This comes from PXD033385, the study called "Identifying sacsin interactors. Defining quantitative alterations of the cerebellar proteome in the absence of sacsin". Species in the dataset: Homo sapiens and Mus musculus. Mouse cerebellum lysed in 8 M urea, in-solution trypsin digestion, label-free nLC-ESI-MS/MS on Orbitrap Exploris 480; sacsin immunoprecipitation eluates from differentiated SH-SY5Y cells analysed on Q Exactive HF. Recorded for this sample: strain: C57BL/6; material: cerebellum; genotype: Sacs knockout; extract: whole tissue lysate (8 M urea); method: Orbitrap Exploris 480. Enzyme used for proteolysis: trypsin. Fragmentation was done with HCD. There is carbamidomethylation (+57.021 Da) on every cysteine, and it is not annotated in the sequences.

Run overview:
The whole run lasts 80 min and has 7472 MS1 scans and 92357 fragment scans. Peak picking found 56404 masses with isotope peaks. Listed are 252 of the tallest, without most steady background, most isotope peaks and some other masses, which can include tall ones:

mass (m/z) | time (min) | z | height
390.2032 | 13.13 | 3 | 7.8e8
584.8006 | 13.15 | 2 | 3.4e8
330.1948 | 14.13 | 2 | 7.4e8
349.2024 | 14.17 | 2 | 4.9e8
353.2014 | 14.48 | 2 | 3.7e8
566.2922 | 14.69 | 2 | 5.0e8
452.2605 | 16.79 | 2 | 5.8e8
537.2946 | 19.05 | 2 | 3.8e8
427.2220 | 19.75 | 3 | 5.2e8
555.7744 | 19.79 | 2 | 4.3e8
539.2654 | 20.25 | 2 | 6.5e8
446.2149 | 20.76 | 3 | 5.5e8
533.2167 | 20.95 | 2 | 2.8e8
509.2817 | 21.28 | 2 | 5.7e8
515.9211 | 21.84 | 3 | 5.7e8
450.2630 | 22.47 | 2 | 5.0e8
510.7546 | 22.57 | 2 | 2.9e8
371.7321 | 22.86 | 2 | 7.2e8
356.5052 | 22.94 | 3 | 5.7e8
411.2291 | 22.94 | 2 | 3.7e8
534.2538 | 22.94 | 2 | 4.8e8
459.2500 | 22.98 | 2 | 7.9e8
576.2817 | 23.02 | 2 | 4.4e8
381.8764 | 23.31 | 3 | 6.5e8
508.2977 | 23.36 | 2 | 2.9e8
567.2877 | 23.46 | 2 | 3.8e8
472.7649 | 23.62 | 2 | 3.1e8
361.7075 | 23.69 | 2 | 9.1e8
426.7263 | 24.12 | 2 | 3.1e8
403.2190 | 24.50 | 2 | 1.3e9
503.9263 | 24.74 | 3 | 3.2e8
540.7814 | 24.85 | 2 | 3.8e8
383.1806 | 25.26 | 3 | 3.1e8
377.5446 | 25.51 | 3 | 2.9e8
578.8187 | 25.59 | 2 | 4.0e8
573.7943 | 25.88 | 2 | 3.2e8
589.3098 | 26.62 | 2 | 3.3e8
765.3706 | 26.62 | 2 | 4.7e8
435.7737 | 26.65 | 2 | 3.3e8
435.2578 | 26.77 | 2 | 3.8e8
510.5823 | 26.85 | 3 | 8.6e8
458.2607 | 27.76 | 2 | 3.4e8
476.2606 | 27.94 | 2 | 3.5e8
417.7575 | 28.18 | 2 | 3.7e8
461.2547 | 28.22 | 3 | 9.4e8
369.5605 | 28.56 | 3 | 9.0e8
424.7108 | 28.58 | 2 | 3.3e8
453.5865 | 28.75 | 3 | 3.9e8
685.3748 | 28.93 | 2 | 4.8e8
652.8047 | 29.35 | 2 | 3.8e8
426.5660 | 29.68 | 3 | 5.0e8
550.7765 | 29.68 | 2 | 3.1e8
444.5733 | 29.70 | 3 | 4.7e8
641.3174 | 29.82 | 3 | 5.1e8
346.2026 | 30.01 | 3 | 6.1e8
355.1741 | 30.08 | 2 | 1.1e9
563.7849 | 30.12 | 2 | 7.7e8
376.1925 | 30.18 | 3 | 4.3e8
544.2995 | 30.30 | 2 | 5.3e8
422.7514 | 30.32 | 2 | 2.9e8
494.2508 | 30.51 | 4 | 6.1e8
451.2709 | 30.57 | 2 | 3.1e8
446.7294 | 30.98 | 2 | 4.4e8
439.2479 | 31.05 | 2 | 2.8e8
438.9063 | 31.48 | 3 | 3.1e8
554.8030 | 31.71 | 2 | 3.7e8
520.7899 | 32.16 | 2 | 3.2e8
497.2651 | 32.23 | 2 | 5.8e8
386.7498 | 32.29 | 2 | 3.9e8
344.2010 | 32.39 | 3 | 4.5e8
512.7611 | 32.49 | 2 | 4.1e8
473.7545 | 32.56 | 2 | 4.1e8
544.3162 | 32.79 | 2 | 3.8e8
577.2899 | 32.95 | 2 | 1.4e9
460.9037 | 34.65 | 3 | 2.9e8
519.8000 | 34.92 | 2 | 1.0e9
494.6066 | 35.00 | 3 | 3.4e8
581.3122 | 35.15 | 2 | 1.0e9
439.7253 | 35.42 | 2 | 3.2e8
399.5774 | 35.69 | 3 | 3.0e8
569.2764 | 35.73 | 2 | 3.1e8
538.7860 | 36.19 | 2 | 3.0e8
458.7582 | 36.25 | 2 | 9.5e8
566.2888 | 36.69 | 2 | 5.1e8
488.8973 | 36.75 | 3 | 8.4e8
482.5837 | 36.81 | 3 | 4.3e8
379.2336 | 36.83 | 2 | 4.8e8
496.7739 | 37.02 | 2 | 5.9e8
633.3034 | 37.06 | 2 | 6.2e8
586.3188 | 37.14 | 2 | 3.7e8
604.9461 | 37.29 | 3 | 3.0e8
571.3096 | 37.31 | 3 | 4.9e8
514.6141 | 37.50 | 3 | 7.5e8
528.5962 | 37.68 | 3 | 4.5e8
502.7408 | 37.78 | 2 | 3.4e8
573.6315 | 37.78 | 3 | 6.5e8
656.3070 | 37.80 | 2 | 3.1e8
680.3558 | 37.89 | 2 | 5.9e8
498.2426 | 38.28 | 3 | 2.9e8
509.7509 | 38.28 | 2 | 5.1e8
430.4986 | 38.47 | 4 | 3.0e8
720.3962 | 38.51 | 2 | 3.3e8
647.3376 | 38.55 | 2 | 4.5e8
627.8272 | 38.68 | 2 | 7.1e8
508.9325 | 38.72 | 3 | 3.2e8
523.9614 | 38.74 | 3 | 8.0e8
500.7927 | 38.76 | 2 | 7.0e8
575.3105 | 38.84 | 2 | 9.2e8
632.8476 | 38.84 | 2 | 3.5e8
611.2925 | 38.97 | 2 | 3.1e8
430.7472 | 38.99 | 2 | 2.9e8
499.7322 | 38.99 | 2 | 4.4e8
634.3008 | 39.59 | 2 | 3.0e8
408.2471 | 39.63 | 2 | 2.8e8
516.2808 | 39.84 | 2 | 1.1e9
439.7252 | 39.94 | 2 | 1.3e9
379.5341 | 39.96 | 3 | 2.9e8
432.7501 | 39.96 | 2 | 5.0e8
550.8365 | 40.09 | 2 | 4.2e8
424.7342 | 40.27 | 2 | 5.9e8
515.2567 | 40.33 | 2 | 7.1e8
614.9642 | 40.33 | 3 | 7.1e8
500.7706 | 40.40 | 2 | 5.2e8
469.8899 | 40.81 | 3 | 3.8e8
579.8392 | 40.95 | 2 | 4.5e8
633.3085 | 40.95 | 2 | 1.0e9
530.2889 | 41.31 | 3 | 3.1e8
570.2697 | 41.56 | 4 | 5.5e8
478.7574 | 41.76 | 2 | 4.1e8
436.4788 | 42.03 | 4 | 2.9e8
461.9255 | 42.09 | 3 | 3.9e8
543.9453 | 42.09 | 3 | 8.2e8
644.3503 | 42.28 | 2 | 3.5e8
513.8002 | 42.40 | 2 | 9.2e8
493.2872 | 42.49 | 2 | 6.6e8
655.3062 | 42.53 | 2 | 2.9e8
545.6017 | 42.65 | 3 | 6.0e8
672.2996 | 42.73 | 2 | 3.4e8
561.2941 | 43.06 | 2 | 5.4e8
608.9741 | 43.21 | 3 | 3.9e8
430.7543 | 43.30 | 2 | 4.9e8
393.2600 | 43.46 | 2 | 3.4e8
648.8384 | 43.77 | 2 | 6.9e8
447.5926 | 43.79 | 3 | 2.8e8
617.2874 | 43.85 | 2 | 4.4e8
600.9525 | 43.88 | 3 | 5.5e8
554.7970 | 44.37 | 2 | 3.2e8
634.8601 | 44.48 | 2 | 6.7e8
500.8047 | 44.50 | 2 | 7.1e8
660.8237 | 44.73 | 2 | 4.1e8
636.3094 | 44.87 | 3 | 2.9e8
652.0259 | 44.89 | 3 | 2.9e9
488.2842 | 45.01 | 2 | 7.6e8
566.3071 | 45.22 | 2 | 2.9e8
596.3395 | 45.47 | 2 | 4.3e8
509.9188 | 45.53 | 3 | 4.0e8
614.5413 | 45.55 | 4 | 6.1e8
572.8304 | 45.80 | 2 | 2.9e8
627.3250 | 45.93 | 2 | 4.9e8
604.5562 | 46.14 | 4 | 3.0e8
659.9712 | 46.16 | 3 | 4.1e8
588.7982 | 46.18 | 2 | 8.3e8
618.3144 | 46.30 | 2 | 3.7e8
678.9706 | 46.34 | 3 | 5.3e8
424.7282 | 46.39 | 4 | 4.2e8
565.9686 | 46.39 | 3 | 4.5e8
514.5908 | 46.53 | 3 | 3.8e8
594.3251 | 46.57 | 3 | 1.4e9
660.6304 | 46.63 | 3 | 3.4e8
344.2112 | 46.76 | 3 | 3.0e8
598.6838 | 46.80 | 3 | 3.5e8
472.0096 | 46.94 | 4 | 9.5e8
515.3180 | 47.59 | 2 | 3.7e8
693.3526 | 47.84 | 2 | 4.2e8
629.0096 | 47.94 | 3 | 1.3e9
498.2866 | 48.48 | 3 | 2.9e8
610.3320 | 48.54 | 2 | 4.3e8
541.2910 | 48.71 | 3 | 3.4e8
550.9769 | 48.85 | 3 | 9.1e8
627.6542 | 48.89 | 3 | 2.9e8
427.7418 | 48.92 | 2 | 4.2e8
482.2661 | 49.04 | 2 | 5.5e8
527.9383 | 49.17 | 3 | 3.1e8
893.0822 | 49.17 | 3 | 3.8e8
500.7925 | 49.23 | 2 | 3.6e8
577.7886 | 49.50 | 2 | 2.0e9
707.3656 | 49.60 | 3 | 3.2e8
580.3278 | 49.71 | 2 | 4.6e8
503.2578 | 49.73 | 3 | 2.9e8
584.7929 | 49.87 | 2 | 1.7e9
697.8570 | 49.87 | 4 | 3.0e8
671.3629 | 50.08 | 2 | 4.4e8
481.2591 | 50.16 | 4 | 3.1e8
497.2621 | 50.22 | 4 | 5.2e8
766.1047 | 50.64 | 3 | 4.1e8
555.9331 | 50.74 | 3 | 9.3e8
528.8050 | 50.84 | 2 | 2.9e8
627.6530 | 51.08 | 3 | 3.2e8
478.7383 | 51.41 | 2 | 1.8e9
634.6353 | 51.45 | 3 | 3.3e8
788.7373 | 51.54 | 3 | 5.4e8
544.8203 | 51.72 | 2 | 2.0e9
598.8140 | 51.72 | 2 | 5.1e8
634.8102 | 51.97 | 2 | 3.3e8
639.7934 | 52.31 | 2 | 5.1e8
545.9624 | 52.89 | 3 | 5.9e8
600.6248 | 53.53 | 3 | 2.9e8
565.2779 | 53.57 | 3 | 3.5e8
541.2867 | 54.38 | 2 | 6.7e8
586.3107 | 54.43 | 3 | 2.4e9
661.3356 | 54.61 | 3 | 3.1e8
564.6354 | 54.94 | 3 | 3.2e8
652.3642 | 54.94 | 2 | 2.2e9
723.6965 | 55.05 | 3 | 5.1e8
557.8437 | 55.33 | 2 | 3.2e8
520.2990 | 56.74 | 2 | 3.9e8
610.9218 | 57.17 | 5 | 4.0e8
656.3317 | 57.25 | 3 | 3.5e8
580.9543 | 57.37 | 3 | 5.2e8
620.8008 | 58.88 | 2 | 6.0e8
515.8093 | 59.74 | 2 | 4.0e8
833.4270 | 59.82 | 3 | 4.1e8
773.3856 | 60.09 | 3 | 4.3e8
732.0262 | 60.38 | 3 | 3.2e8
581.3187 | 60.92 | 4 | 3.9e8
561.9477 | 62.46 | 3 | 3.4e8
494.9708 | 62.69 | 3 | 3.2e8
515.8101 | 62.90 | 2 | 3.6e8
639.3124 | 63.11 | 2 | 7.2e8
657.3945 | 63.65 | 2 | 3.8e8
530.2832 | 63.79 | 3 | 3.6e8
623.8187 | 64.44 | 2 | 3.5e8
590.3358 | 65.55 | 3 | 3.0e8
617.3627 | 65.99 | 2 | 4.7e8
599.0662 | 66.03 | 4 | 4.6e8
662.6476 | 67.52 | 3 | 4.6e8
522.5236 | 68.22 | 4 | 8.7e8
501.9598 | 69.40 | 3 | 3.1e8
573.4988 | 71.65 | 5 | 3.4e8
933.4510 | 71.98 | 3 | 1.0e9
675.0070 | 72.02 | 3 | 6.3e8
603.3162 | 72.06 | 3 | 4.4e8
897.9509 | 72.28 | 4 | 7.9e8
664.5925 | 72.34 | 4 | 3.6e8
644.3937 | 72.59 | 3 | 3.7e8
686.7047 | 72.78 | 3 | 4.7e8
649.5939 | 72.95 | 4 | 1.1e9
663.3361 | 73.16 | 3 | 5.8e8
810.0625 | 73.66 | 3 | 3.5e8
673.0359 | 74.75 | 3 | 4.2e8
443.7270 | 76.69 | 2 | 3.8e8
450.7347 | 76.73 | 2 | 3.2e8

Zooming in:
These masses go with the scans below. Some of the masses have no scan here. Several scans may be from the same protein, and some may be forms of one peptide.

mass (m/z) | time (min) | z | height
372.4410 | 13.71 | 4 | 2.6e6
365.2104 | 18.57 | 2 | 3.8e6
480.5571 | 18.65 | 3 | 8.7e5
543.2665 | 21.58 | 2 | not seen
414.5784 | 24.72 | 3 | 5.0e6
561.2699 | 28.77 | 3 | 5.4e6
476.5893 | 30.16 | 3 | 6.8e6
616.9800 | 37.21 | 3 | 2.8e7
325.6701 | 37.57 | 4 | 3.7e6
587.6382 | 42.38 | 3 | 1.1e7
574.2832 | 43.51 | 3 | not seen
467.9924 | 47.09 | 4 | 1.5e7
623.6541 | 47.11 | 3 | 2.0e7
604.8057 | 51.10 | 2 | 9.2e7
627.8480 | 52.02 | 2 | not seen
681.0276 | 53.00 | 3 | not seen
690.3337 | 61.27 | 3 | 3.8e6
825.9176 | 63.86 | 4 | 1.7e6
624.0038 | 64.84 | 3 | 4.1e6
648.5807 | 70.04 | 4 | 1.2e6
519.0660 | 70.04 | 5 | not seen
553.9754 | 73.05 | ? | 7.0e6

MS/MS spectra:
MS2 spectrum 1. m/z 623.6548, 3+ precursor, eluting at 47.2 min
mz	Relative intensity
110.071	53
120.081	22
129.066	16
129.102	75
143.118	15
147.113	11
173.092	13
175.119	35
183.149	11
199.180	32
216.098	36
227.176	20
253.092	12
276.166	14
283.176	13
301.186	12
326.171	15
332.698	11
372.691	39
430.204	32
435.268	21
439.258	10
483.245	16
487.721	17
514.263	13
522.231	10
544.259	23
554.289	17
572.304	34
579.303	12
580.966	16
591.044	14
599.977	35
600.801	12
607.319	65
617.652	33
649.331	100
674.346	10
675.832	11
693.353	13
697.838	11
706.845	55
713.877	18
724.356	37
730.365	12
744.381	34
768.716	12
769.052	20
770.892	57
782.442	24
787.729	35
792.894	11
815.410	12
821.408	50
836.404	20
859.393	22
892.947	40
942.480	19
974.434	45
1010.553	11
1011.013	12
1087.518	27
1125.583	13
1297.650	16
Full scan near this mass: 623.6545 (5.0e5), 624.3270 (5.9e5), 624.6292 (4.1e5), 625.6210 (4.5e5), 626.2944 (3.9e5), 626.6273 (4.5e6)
Candidate peptides:
* AGSLKDPLLDDHGDFIR | confident
Protein: Unconventional myosin-VI (Myo6, Q64331)
Assignments: 110.071 [imm H] | 120.081 [imm F] | 129.066 [b2] | 175.119 [y1] | 199.180 [LL-CO internal] | 216.098 [b3] | 227.176 [LL internal] | 253.092 [DH internal] | 326.171 [DPL internal] | 372.691 [y6 2+] | 430.204 [y7 2+] | 435.268 [y3] | 439.258 [DPLL internal] | 487.721 [y8 2+] | 544.259 [y9 2+] | 554.289 [b6-H2O] | 572.304 [b6] | 580.966 [y15 3+] | 599.977 [y16 3+] | 600.801 [y10 2+] | 607.319 [y5] | 617.652 [p-H2O 3+] | 649.331 [y11 2+] | 697.838 [y12-H2O 2+] | 706.845 [y12 2+] | 744.381 [y6] | 770.892 [y13 2+] | 782.442 [b8] | 974.434 [y8] | 1010.553 [b10] | 1087.518 [y9] | 1125.583 [b11] | 1297.650 [y11]

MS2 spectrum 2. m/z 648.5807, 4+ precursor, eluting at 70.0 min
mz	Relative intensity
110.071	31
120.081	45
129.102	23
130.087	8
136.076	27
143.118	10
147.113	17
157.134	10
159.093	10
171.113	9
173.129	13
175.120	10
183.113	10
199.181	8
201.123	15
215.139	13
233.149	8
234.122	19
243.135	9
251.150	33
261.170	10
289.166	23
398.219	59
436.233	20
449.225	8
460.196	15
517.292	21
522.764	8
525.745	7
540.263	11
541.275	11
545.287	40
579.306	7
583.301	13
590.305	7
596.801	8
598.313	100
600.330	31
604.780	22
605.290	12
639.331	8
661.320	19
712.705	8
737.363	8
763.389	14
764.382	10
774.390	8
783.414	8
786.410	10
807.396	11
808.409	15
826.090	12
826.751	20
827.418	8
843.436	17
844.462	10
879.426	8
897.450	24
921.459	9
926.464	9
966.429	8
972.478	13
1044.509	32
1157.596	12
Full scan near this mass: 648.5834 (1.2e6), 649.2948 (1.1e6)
Candidate peptides:
* ISAPHMHAYALELLFDQLHEGAK | probable
Protein: Protein-L-isoaspartate(D-aspartate) O-methyltransferase (Pcmt1, P23506)
Assignments: 110.071 [imm H] | 120.081 [imm F] | 129.102 [y1-H2O] | 130.087 [y1-NH3] | 136.076 [imm Y] | 147.113 [y1] | 173.129 [a2] | 183.113 [b2-H2O] | 201.123 [b2] | 449.225 [y8 2+] | 522.764 [y9 2+] | 540.263 [b10 2+] | 541.275 [y5] | 579.306 [y10 2+] | 596.801 [b11 2+] | 661.320 [b12 2+] | 774.390 [b14 2+] | 783.414 [y14-H2O 2+] | 826.751 [y22 3+] | 879.426 [y8-H2O] | 897.450 [y8] | 1044.509 [y9] | 1157.596 [y10]

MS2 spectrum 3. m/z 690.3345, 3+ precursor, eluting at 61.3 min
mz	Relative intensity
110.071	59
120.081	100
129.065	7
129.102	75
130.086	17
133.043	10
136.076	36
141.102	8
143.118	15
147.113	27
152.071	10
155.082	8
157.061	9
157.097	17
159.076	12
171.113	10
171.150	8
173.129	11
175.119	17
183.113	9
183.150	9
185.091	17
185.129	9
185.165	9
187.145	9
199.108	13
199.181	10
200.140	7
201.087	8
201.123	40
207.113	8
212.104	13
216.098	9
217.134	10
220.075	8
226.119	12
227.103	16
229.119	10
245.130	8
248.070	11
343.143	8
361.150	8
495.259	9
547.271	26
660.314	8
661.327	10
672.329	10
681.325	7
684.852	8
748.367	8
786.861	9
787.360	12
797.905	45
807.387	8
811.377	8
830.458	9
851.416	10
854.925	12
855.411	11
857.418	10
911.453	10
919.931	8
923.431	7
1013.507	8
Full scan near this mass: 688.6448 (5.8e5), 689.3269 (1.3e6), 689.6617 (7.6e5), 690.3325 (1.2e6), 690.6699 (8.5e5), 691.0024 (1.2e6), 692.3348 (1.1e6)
Candidate peptides:
* CSLNPEWNETFRFQLK | probable
Protein: Protein kinase C beta type (Prkcb, P68404)
Assignments: 120.081 [imm F] | 129.102 [y1-H2O] | 130.086 [y1-NH3] | 133.043 [a1] | 147.113 [y1] | 220.075 [a2] | 248.070 [b2] | 343.143 [b3-H2O] | 361.150 [b3] | 684.852 [y10 2+] | 797.905 [y12 2+] | 854.925 [y13 2+] | 911.453 [y14 2+]

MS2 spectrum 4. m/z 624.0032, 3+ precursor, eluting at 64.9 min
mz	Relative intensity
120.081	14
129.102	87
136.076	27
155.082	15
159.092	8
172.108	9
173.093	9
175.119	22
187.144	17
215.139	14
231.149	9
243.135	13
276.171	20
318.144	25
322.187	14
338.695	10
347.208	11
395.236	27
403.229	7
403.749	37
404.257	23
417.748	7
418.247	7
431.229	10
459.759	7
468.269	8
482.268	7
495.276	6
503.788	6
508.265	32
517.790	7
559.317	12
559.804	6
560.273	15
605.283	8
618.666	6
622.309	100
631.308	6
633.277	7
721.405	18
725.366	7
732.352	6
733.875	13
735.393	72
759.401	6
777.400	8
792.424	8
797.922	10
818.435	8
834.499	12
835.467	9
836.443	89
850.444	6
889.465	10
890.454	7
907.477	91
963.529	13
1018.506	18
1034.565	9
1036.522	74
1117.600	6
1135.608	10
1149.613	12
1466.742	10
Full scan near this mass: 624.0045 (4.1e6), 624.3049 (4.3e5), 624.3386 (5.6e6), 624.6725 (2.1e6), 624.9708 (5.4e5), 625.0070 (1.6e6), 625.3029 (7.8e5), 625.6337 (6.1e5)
Candidate peptides:
* KFKPGYLEATLNWFR | confident
Protein: Inorganic pyrophosphatase 2, mitochondrial (Ppa2, Q91VM9)
Assignments: 120.081 [imm F] | 136.076 [imm Y] | 155.082 [PG internal] | 159.092 [imm W] | 173.093 [AT internal] | 175.119 [y1] | 187.144 [TL-CO internal] | 215.139 [TL internal] | 243.135 [LE internal] | 276.171 [b2] | 318.144 [PGY internal] | 322.187 [y2] | 417.748 [b7 2+] | 418.247 [b7 2+ M+1] | 431.229 [PGYL internal] | 482.268 [b8 2+] | 508.265 [y3] | 517.790 [b9 2+] | 560.273 [PGYLE internal] | 605.283 [y4-NH3] | 622.309 [y4] | 631.308 [PGYLEA internal] | 721.405 [b6] | 725.366 [y12-NH3 2+] | 733.875 [y12 2+] | 735.393 [y5] | 797.922 [y13 2+] | 818.435 [y6-H2O] | 836.443 [y6] | 889.465 [y7-H2O] | 890.454 [y7-NH3] | 907.477 [y7] | 963.529 [b8] | 1018.506 [y8-H2O] | 1034.565 [b9] | 1036.522 [y8] | 1117.600 [b10-H2O] | 1135.608 [b10] | 1149.613 [y9] | 1466.742 [y12]

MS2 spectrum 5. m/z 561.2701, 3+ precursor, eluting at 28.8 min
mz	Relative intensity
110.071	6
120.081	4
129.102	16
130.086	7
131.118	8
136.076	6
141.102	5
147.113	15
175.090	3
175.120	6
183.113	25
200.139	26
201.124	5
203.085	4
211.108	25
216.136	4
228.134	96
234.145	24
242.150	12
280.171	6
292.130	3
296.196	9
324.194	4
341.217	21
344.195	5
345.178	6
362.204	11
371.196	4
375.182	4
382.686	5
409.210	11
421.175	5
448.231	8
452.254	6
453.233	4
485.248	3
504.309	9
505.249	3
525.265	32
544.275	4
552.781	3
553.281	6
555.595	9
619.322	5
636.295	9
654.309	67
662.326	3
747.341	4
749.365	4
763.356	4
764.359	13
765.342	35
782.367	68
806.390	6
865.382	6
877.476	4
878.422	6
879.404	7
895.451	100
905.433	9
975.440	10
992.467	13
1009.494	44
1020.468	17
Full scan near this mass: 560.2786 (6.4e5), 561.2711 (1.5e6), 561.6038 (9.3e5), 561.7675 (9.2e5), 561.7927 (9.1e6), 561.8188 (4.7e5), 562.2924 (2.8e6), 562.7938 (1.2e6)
Candidate peptides:
* RVSFEMDEEERVR | probable
Protein: MICOS complex subunit Mic25 (Chchd6, Q91VN4)
Assignments: 120.081 [b2-NH3 2+] | 175.120 [y1] | 280.171 [y4 2+] | 409.210 [y6 2+] | 555.595 [p-NH3 3+] | 619.322 [b5] | 763.356 [y12 2+] | 865.382 [b7]

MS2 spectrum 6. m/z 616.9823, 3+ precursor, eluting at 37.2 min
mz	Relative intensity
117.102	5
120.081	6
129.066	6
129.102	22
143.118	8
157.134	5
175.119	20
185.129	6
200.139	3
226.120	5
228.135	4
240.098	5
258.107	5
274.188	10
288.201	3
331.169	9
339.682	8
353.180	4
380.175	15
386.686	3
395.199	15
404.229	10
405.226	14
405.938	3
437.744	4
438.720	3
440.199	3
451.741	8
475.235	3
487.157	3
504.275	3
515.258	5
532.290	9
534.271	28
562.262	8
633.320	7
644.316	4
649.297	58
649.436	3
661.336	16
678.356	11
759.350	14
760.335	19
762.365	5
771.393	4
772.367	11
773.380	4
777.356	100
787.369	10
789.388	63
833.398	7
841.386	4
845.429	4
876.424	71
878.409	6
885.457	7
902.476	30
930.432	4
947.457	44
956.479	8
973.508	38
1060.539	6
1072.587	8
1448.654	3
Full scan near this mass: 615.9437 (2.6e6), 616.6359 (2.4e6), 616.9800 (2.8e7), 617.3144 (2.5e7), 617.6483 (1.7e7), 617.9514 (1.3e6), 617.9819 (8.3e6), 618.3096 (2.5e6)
Candidate peptides:
* KFQQEQLAVQDEMVR | confident
Protein: MICOS complex subunit Mic25 (Chchd6, Q91VN4)
Assignments: 120.081 [imm F] | 157.134 [LA-CO internal] | 175.119 [y1] | 185.129 [LA internal] | 200.139 [VQ-CO internal] | 228.135 [VQ internal] | 240.098 [QE-H2O internal] | 258.107 [QE internal] | 274.188 [y2] | 331.169 [b5 2+] | 380.175 [y6-H2O 2+] | 386.686 [b6-NH3 2+] | 395.199 [b6 2+] | 404.229 [b3] | 405.226 [y3] | 438.720 [y7 2+] | 451.741 [b7 2+] | 515.258 [b4-NH3] | 532.290 [b4] | 534.271 [y4] | 649.297 [y5] | 661.336 [b5] | 759.350 [y6-H2O] | 760.335 [y6-NH3] | 772.367 [b6-NH3] | 777.356 [y6] | 789.388 [b6] | 876.424 [y7] | 885.457 [b7-NH3] | 902.476 [b7] | 930.432 [y8-NH3] | 947.457 [y8] | 956.479 [b8-NH3] | 973.508 [b8] | 1060.539 [y9] | 1072.587 [b9]

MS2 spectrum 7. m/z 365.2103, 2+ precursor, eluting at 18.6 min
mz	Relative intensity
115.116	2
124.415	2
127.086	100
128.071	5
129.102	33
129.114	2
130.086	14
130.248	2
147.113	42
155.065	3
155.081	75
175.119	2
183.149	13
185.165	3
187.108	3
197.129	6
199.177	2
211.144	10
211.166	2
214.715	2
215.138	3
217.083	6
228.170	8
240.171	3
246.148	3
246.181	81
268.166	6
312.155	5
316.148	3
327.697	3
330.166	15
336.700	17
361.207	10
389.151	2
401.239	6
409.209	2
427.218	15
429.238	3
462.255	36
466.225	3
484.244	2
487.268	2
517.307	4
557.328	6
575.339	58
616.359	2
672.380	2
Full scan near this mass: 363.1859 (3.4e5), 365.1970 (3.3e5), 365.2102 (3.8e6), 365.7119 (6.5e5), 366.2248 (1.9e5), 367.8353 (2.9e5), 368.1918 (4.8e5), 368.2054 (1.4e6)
Candidate peptides:
* GPLTDVK | confident
Protein: MICOS complex subunit Mic25 (Chchd6, Q91VN4)
Assignments: 127.086 [a2] | 129.102 [y1-H2O] | 130.086 [y1-NH3] | 147.113 [y1] | 155.081 [b2] | 183.149 [PL-CO internal] | 197.129 [LT-H2O internal] | 211.144 [PL internal] | 215.138 [LT internal] | 217.083 [TD internal] | 228.170 [y2-H2O] | 240.171 [a3] | 246.181 [y2] | 268.166 [b3] | 312.155 [LTD-H2O internal] | 316.148 [TDV internal] | 327.697 [y6-H2O 2+] | 330.166 [LTD internal] | 336.700 [y6 2+] | 361.207 [y3] | 427.218 [PLTD internal] | 462.255 [y4] | 466.225 [b5-H2O] | 484.244 [b5] | 557.328 [y5-H2O] | 575.339 [y5]

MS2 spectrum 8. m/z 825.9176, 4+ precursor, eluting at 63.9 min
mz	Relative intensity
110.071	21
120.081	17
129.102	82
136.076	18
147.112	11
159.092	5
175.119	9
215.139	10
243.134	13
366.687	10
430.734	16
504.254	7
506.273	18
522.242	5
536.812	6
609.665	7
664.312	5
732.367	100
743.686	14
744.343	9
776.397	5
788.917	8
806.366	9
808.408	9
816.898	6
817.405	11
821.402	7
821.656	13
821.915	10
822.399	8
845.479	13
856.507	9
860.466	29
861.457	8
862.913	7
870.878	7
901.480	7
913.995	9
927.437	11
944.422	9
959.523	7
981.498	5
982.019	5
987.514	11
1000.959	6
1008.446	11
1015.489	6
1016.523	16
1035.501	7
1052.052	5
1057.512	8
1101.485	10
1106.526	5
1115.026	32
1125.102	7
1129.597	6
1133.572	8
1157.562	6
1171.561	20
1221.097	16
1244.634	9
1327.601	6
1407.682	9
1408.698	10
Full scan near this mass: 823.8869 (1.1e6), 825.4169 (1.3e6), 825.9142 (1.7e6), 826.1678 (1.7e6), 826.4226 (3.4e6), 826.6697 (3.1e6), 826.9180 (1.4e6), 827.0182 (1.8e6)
Candidate peptides:
* AQGHGAKGDNVYEFHLEFLDLVKPEPAYR | confident
Protein: Very-long-chain (3R)-3-hydroxyacyl-CoA dehydratase 3 (Hacd3, Q8K2C9)
Assignments: 110.071 [imm H] | 120.081 [imm F] | 136.076 [imm Y] | 175.119 [y1] | 215.139 [LE-CO internal] | 243.134 [LE internal] | 366.687 [y6 2+] | 430.734 [y7 2+] | 506.273 [y4] | 522.242 [b6] | 536.812 [y9 2+] | 609.665 [y15 3+] | 664.312 [b13 2+] | 732.367 [y6] | 743.686 [b20 3+] | 788.917 [y13 2+] | 806.366 [b15 2+] | 821.402 [p-H2O 4+] | 821.656 [p-NH3 4+] | 822.399 [b9] | 845.479 [y14 2+] | 860.466 [y7] | 862.913 [b16 2+] | 913.995 [y15 2+] | 927.437 [b17 2+] | 959.523 [y8] | 987.514 [y16 2+] | 1000.959 [b18 2+] | 1035.501 [b11] | 1052.052 [y17 2+] | 1057.512 [b19 2+] | 1106.526 [b20-NH3 2+] | 1115.026 [b20 2+] | 1133.572 [y18 2+] | 1171.561 [b21 2+] | 1221.097 [b22 2+] | 1327.601 [b13]

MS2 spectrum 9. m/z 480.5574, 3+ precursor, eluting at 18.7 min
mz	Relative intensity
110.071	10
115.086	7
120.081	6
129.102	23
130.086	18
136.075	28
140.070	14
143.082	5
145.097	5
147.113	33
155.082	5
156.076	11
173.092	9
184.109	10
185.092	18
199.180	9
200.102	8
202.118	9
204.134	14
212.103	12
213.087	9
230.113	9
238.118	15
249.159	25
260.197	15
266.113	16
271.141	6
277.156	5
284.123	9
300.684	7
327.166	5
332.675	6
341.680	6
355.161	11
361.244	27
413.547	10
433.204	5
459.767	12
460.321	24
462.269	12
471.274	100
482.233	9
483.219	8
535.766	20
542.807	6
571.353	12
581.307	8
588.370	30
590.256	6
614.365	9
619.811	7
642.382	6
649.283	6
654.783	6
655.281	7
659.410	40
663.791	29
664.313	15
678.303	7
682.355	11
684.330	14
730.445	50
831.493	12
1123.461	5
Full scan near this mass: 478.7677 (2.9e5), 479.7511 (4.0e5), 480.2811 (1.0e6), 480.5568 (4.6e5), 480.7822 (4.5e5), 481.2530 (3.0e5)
Candidate peptides:
* IFRQMDTN(+0.98)NDGK | likely
Protein: Hippocalcin-like protein 1 (Hpcal1, P62748) (or a close relative), if the peptide is right
Assignments: 120.081 [imm F] | 129.102 [y1-H2O] | 130.086 [y1-NH3] | 147.113 [y1] | 204.134 [y2] | 433.204 [y4] | 590.256 [y10 2+] | 649.283 [y6] | 654.783 [y11-H2O 2+] | 655.281 [y11-NH3 2+] | 663.791 [y11 2+]

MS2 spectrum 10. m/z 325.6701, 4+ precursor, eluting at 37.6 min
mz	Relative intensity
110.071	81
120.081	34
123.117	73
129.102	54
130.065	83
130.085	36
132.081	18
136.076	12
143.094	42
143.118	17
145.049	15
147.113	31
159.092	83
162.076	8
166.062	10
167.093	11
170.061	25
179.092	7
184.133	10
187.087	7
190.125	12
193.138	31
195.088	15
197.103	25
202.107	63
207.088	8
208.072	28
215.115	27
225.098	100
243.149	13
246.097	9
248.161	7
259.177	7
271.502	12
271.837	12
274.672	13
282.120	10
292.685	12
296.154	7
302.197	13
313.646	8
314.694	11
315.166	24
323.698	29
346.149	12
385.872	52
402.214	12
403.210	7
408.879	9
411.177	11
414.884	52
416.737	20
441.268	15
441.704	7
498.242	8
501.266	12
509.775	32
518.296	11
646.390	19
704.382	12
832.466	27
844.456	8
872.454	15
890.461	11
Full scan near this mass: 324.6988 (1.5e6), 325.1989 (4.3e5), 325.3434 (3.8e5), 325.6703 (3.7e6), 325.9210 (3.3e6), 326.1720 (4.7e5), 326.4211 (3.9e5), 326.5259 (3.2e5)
Candidate peptides:
* GSHWWERLTK | confident
Protein: Very-long-chain (3R)-3-hydroxyacyl-CoA dehydratase 3 (Hacd3, Q8K2C9)
Assignments: 110.071 [imm H] | 129.102 [y1-H2O] | 130.085 [y1-NH3] | 147.113 [y1] | 159.092 [imm W] | 248.161 [y2] | 259.177 [y4 2+] | 282.120 [b3] | 314.694 [y5-H2O 2+] | 323.698 [y5 2+] | 385.872 [y8 3+] | 411.177 [SHW internal] | 414.884 [y9 3+] | 416.737 [y6 2+] | 501.266 [y7-NH3 2+] | 509.775 [y7 2+] | 646.390 [y5] | 832.466 [y6]

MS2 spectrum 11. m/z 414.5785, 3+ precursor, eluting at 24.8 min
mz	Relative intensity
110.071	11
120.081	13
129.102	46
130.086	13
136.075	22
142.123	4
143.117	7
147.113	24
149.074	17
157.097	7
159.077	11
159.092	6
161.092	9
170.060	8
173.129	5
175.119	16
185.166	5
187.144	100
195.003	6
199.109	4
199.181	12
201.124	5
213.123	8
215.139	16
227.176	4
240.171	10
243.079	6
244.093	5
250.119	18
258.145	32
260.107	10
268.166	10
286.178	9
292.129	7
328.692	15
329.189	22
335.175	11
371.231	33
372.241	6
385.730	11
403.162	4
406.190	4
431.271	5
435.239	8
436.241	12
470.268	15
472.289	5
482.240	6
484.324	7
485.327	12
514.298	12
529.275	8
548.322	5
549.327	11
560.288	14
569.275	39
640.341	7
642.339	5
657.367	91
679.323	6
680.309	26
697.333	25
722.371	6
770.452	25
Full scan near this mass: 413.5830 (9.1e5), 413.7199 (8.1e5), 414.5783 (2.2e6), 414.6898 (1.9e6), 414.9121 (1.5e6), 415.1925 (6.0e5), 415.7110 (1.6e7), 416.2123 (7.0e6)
Candidate peptides:
* TLTGVLPERQK | confident
Protein: Ubiquitin-like domain-containing CTD phosphatase 1 (Ublcp1, Q8BGR9)
Assignments: 129.102 [y1-H2O] | 130.086 [y1-NH3] | 147.113 [y1] | 187.144 [a2] | 215.139 [b2] | 258.145 [y2-NH3] | 329.189 [y5 2+] | 371.231 [LTGV internal] | 385.730 [y6 2+] | 431.271 [y3] | 514.298 [y9 2+] | 640.341 [y5-NH3] | 657.367 [y5] | 770.452 [y6]
Likely co-fragmented peptide: MQSFGMK (2+), giving 260.107 [b2] | 335.175 [y3] | 482.240 [y4] | 569.275 [y5] | 697.333 [y6]

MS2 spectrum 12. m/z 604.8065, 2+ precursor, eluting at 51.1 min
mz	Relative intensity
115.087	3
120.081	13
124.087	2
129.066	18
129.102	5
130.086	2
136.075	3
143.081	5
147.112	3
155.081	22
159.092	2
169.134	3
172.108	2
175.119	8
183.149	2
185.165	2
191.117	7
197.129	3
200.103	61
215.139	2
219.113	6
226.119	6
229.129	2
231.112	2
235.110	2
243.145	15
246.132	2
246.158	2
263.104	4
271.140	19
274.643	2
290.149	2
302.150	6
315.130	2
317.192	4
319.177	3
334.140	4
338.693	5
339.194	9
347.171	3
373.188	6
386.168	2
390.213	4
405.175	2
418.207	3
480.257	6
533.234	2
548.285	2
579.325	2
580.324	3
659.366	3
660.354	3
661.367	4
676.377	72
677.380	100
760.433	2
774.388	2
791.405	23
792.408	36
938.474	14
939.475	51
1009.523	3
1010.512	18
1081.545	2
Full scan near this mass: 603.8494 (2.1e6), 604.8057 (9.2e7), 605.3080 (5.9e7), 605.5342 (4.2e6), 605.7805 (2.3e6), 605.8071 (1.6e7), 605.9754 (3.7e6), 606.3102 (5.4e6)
Candidate peptides:
* AGAAFDPVSFAR | confident
Protein: Synaptogyrin-3 (Syngr3, Q8R191)
Assignments: 115.087 [AA-CO internal] | 120.081 [imm F] | 129.066 [b2] | 143.081 [AA internal] | 169.134 [PV-CO internal] | 172.108 [a3] | 175.119 [y1] | 191.117 [AF-CO internal] | 197.129 [PV internal] | 200.103 [b3] | 219.113 [AF internal] | 229.129 [y2-NH3] | 235.110 [SF internal] | 243.145 [a4] | 246.158 [y2] | 263.104 [FD internal] | 271.140 [b4] | 290.149 [AAF internal] | 334.140 [AFD internal] | 338.693 [y6 2+] | 347.171 [GAAF internal] | 390.213 [a5] | 405.175 [AAFD internal] | 418.207 [b5] | 480.257 [y4] | 533.234 [b6] | 579.325 [y5] | 676.377 [y6] | 791.405 [y7] | 938.474 [y8]

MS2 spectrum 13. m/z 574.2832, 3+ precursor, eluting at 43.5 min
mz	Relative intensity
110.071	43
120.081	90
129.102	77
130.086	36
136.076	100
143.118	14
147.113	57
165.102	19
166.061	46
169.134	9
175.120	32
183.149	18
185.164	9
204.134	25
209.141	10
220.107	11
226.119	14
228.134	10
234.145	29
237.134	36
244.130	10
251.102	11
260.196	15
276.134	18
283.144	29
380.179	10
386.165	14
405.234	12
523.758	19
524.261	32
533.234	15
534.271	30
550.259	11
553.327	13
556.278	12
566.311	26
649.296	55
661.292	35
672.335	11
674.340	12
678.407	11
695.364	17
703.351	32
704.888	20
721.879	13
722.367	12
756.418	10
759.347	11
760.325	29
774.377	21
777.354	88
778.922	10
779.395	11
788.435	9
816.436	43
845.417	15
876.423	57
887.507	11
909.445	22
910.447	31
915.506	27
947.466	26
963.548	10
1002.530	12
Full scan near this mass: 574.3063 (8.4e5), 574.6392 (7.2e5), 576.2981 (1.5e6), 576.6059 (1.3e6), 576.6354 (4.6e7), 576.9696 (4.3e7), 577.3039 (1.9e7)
Relative to scan 6, the neutral mass is about 128.10 Da lighter. Shared peaks include that scan's y1, y4, y5, y6, y7 and y8. Moved by the same mass: that scan's b3 to 276.134 (b2 here), b5 to 533.234 (b4 here), b6 to 661.292 (b5 here), b7 to 774.377 (b6 here), b8 to 845.417 (b7 here).
Candidate peptides:
* FQQEQLAVQDEMVR | confident
Protein: MICOS complex subunit Mic25 (Chchd6, Q91VN4)
Assignments: 120.081 [imm F] | 175.120 [y1] | 276.134 [b2] | 380.179 [y6-H2O 2+] | 386.165 [QQE internal] | 533.234 [b4] | 534.271 [y4] | 649.296 [y5] | 661.292 [b5] | 759.347 [y6-H2O] | 760.325 [y6-NH3] | 774.377 [b6] | 777.354 [y6] | 845.417 [b7] | 876.423 [y7] | 947.466 [y8]

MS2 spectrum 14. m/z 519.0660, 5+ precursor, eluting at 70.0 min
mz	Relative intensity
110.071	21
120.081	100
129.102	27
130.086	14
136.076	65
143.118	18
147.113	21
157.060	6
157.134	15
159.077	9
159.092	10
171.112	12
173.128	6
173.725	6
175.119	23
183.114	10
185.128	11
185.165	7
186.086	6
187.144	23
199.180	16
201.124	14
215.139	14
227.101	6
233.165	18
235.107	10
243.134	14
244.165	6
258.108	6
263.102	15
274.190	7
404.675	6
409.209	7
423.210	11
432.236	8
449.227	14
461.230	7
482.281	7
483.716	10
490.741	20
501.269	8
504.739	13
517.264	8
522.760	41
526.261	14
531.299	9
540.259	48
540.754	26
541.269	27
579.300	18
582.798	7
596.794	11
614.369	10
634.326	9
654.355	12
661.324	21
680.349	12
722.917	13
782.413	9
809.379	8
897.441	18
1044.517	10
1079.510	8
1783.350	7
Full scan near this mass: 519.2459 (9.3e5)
The same neutral mass as scan 2, in a different charge state and at about the same time. Recurring here: that scan's b12 2+, y1, y5, y8, y8 2+, y9, y9 2+ and y10 2+.
Candidate peptides:
* ISAPHMHAYALELLFDQLHEGAK | confident
Protein: Protein-L-isoaspartate(D-aspartate) O-methyltransferase (Pcmt1, P23506)
Assignments: 110.071 [imm H] | 120.081 [imm F] | 129.102 [y1-H2O] | 130.086 [y1-NH3] | 136.076 [imm Y] | 147.113 [y1] | 157.134 [AL-CO internal] | 159.077 [SA internal] | 173.128 [a2] | 183.114 [b2-H2O] | 185.128 [AL internal] | 201.124 [b2] | 215.139 [LE-CO internal] | 235.107 [AY internal] | 243.134 [LE internal] | 244.165 [a3] | 258.108 [EGA internal] | 263.102 [FD internal] | 423.210 [b8 2+] | 449.227 [y8 2+] | 504.739 [b9 2+] | 522.760 [y9 2+] | 540.259 [b10 2+] | 541.269 [y5] | 579.300 [y10 2+] | 596.794 [b11 2+] | 654.355 [y6] | 661.324 [b12 2+] | 782.413 [y7] | 897.441 [y8] | 1044.517 [y9] | 1079.510 [b10]

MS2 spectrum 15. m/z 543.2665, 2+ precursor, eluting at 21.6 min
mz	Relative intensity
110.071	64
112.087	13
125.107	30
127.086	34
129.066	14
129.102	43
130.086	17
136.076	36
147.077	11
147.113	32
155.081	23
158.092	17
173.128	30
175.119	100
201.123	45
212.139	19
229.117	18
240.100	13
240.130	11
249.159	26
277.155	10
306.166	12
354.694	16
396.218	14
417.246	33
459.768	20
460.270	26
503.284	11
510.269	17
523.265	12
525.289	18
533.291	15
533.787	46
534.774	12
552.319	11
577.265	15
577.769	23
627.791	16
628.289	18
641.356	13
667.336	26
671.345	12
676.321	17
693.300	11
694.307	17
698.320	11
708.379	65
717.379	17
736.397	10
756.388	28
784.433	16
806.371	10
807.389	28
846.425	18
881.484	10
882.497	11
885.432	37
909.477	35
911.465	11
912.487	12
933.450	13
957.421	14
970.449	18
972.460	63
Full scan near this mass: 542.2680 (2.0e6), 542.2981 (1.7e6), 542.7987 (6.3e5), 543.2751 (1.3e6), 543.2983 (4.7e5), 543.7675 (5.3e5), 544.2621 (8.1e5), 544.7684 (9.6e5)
Candidate peptides:
* KGSHWWER | probable
Protein: Very-long-chain (3R)-3-hydroxyacyl-CoA dehydratase 3 (Hacd3, Q8K2C9)
Assignments: 110.071 [imm H] | 112.087 [imm R-NH3] | 158.092 [y1-NH3] | 175.119 [y1] | 676.321 [y4] | 957.421 [y7]

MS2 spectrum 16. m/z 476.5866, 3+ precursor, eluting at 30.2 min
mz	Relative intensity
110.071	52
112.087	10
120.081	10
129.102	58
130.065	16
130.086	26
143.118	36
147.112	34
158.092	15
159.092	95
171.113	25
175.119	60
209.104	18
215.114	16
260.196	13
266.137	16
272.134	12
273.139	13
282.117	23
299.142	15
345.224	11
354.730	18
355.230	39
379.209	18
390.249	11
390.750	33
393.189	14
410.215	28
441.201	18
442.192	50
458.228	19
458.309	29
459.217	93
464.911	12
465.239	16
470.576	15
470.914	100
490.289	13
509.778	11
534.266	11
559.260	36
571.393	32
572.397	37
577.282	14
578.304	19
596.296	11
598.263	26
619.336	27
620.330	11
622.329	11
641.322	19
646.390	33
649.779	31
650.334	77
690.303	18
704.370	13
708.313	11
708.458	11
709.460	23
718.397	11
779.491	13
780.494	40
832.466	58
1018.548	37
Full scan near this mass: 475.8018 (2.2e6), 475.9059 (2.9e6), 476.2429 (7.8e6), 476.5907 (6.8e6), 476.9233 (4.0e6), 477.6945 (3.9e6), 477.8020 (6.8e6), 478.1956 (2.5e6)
Against scan 10, the neutral mass is about 128.09 Da heavier. The peaks in common include that scan's y1, y5, y6 and y7 2+. Moved by the same mass: scan 10's b3 to 410.215 (b4 here).
Candidate peptides:
* KGSHWWERLTK | probable
Protein: Very-long-chain (3R)-3-hydroxyacyl-CoA dehydratase 3 (Hacd3, Q8K2C9)
Assignments: 110.071 [imm H] | 112.087 [imm R-NH3] | 129.102 [y1-H2O] | 130.086 [y1-NH3] | 147.112 [y1] | 159.092 [imm W] | 282.117 [GSH internal] | 393.189 [b4-NH3] | 410.215 [b4] | 470.914 [p-NH3 3+] | 509.778 [y7 2+] | 534.266 [b8 2+] | 578.304 [y8 2+] | 596.296 [b5] | 641.322 [b10 2+] | 646.390 [y5] | 650.334 [y10 2+] | 832.466 [y6] | 1018.548 [y7]

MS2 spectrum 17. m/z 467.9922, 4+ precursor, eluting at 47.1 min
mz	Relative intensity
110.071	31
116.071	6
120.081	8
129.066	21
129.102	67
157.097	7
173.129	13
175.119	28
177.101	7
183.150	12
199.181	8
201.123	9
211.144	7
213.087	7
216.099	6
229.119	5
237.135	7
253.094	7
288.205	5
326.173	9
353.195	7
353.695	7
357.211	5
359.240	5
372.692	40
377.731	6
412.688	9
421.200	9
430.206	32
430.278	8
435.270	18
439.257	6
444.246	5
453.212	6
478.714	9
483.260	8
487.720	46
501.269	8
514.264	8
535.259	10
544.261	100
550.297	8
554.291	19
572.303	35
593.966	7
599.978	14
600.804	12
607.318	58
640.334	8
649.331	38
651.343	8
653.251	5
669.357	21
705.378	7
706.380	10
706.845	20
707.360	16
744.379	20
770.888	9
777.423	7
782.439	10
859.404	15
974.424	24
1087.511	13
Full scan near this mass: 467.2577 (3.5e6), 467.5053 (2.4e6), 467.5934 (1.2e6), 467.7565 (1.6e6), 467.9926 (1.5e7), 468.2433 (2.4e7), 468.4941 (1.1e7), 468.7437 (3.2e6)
Same neutral mass as scan 1, in a different charge state and at about the same time. Shared peaks include scan 1's y8 2+, y9, y9 2+, y10 2+, y11 2+, y12 2+, y13 2+ and y16 3+.
Candidate peptides:
* AGSLKDPLLDDHGDFIR | confident
Protein: Unconventional myosin-VI (Myo6, Q64331)
Assignments: 110.071 [imm H] | 120.081 [imm F] | 129.066 [b2] | 173.129 [SL-CO internal] | 175.119 [y1] | 183.150 [PL-CO internal] | 201.123 [SL internal] | 211.144 [PL internal] | 213.087 [DP internal] | 216.099 [b3] | 229.119 [LD internal] | 253.094 [DH internal] | 288.205 [y2] | 326.173 [b7-H2O 2+] | 357.211 [LKD internal] | 372.692 [y6 2+] | 421.200 [y7-H2O 2+] | 430.206 [y7 2+] | 435.270 [y3] | 439.257 [b9-H2O 2+] | 444.246 [SLKD internal] | 478.714 [y8-H2O 2+] | 487.720 [y8 2+] | 514.264 [y13 3+] | 535.259 [y9-H2O 2+] | 544.261 [y9 2+] | 550.297 [y4] | 554.291 [b6-H2O] | 572.303 [b6] | 599.978 [y16 3+] | 600.804 [y10 2+] | 607.318 [y5] | 649.331 [y11 2+] | 651.343 [b7-H2O] | 669.357 [b7] | 706.845 [y12 2+] | 744.379 [y6] | 770.888 [y13 2+] | 782.439 [b8] | 859.404 [y7] | 974.424 [y8] | 1087.511 [y9]

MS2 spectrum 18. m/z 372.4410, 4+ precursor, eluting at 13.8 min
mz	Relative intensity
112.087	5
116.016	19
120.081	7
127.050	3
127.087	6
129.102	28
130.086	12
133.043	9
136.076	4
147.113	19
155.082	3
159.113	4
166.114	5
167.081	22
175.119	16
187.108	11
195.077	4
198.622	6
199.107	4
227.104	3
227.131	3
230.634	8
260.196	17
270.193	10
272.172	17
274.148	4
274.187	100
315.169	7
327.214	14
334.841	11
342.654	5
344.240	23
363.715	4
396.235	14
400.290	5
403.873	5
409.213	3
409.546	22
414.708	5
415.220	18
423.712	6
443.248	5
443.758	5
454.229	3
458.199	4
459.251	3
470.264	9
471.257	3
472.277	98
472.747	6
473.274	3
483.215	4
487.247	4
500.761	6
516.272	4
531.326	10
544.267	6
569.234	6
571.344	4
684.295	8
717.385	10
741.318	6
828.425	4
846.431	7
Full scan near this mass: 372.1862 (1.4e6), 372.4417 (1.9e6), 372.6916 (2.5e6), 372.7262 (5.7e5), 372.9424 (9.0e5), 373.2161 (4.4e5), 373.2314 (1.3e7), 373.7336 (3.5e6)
Candidate peptides:
* RLGCGPEGERDIK | confident
Protein: Protein kinase C beta type (Prkcb, P68404)
Assignments: 112.087 [imm R-NH3] | 127.087 [b2-NH3 2+] | 129.102 [y1-H2O] | 130.086 [y1-NH3] | 133.043 [imm C(cam)] | 147.113 [y1] | 260.196 [y2] | 270.193 [b2] | 315.169 [y8 3+] | 327.214 [b3] | 414.708 [y7-H2O 2+] | 423.712 [y7 2+] | 458.199 [GERD internal] | 459.251 [a4] | 487.247 [b4] | 500.761 [y9 2+] | 516.272 [a5] | 531.326 [y4] | 544.267 [b5] | 684.295 [PEGERD internal] | 717.385 [y6] | 828.425 [y7-H2O] | 846.431 [y7]

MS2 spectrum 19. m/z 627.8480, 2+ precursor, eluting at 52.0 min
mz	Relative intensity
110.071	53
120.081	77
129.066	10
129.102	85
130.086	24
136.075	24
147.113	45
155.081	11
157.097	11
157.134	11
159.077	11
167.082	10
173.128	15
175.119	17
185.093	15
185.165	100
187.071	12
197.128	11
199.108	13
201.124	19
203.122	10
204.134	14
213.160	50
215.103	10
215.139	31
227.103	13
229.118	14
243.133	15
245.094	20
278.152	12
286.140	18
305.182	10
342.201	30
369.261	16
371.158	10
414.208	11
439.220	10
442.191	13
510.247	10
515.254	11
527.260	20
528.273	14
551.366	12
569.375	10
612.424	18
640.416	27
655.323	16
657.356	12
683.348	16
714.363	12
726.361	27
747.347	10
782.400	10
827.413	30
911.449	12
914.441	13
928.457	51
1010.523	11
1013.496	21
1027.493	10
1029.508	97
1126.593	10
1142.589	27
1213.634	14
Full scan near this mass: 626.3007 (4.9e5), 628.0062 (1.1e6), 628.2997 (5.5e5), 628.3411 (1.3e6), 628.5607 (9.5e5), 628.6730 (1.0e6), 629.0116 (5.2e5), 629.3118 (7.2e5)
Candidate peptides:
* KLVDQFFVMK | confident
Protein: Dedicator of cytokinesis protein 4 (Dock4, P59764)
Assignments: 120.081 [imm F] | 129.102 [y1-H2O] | 130.086 [y1-NH3] | 147.113 [y1] | 278.152 [y2] | 914.441 [y7] | 1126.593 [y9]
Likely co-fragmented peptide: IVEIVDAITTTAQSHQR (3+), giving 175.119 [y1] | 213.160 [b2] | 342.201 [b3] | 655.323 [y5] | 726.361 [y6] | 827.413 [y7] | 928.457 [y8] | 1029.508 [y9] | 1142.589 [y10]

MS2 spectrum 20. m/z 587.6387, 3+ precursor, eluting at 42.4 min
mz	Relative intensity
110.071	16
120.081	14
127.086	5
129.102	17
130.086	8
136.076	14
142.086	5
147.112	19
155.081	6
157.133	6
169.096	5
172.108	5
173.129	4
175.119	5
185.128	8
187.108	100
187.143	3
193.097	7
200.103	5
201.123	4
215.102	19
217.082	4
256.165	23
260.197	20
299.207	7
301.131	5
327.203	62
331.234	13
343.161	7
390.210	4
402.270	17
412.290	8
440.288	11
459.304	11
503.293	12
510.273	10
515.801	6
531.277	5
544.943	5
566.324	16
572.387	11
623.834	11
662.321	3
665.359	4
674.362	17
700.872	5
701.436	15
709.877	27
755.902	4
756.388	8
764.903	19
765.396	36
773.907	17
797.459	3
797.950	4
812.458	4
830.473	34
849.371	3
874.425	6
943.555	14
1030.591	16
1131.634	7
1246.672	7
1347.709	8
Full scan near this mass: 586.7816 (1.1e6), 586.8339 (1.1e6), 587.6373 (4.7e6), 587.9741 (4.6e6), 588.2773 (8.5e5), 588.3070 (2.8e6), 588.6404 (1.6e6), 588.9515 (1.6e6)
Candidate peptides:
* DVQATDTSIEELGRVK | confident
Protein: Stomatin-like protein 2, mitochondrial (Stoml2, Q99JB2)
Assignments: 129.102 [y1-H2O] | 130.086 [y1-NH3] | 147.112 [y1] | 172.108 [QA-CO internal] | 173.129 [SI-CO internal] | 187.108 [a2] | 200.103 [QA internal] | 201.123 [SI internal] | 215.102 [b2] | 217.082 [TD internal] | 343.161 [b3] | 459.304 [y4] | 515.801 [y9 2+] | 566.324 [y10 2+] | 572.387 [y5] | 623.834 [y11 2+] | 665.359 [y12-H2O 2+] | 674.362 [y12 2+] | 700.872 [y13-H2O 2+] | 701.436 [y6] | 709.877 [y13 2+] | 764.903 [y14-H2O 2+] | 765.396 [y14-NH3 2+] | 773.907 [y14 2+] | 812.458 [y7-H2O] | 830.473 [y7] | 943.555 [y8] | 1030.591 [y9] | 1131.634 [y10] | 1246.672 [y11] | 1347.709 [y12]

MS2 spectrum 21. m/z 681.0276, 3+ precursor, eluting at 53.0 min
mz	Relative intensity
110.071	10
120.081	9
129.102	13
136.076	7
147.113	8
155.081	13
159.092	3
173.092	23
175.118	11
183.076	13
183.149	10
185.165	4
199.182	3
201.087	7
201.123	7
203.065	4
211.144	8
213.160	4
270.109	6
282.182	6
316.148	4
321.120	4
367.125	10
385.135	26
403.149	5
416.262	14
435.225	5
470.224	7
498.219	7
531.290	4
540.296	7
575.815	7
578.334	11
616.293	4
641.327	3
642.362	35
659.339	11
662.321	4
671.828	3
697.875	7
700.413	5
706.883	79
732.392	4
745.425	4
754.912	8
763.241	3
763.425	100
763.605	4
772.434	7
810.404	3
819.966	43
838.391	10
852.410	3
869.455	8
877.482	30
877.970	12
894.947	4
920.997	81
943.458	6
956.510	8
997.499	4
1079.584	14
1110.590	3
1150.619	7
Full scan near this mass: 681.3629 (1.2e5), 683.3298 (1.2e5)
Candidate peptides:
* EASDLLEQNRLLQDQLR | confident
Protein: Myosin phosphatase Rho-interacting protein (Mprip, Q5SWZ5)
Assignments: 173.092 [a2] | 175.118 [y1] | 183.076 [b2-H2O] | 201.087 [b2] | 203.065 [SD internal] | 270.109 [b3-H2O] | 316.148 [SDL internal] | 385.135 [b4-H2O] | 403.149 [b4] | 416.262 [y3] | 498.219 [b5-H2O] | 531.290 [y4] | 578.334 [y9 2+] | 641.327 [y5-H2O] | 642.362 [y10 2+] | 659.339 [y5] | 697.875 [y11-H2O 2+] | 706.883 [y11 2+] | 754.912 [y12-NH3 2+] | 763.425 [y12 2+] | 772.434 [y6] | 819.966 [y13 2+] | 877.482 [y14 2+] | 920.997 [y15 2+] | 956.510 [y16 2+]

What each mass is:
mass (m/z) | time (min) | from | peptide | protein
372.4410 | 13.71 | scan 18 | RLGCGPEGERDIK | Prkcb
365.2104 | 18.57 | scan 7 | GPLTDVK | Chchd6
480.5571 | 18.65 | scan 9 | IFRQMDTN(+0.98)NDGK (uncertain) | Hpcal1 (or a close relative), if the peptide is right
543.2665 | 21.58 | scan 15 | KGSHWWER | Hacd3
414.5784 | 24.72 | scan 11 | TLTGVLPERQK | Ublcp1
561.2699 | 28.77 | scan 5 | RVSFEMDEEERVR | Chchd6
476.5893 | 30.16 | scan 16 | KGSHWWERLTK | Hacd3
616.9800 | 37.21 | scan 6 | KFQQEQLAVQDEMVR | Chchd6
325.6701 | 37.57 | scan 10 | GSHWWERLTK | Hacd3
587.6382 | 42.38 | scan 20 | DVQATDTSIEELGRVK | Stoml2
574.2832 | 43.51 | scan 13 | FQQEQLAVQDEMVR | Chchd6
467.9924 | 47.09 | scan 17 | AGSLKDPLLDDHGDFIR | Myo6
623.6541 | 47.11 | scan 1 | AGSLKDPLLDDHGDFIR | Myo6
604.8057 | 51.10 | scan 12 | AGAAFDPVSFAR | Syngr3
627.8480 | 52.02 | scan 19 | KLVDQFFVMK | Dock4
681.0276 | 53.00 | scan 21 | EASDLLEQNRLLQDQLR | Mprip
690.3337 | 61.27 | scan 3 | CSLNPEWNETFRFQLK | Prkcb
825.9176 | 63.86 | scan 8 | AQGHGAKGDNVYEFHLEFLDLVKPEPAYR | Hacd3
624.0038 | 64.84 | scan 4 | KFKPGYLEATLNWFR | Ppa2
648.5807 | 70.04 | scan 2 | ISAPHMHAYALELLFDQLHEGAK | Pcmt1
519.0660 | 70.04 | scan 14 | ISAPHMHAYALELLFDQLHEGAK | Pcmt1
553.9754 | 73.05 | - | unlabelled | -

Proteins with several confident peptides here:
- Scans 3 and 18: 2 peptides of Protein kinase C beta type (Prkcb, P68404). These scans cover residues 217-232 and 583-595 of its 671 residues.
- Scans 5, 6, 7 and 13: 4 peptides of MICOS complex subunit Mic25 (Chchd6, Q91VN4). These scans cover residues 11-23, 100-106 and 127-141 of its 273 residues.
- Scans 8, 10, 15 and 16: 4 peptides of Very-long-chain (3R)-3-hydroxyacyl-CoA dehydratase 3 (Hacd3, Q8K2C9). These scans cover residues 44-72 and 85-95 of its 362 residues.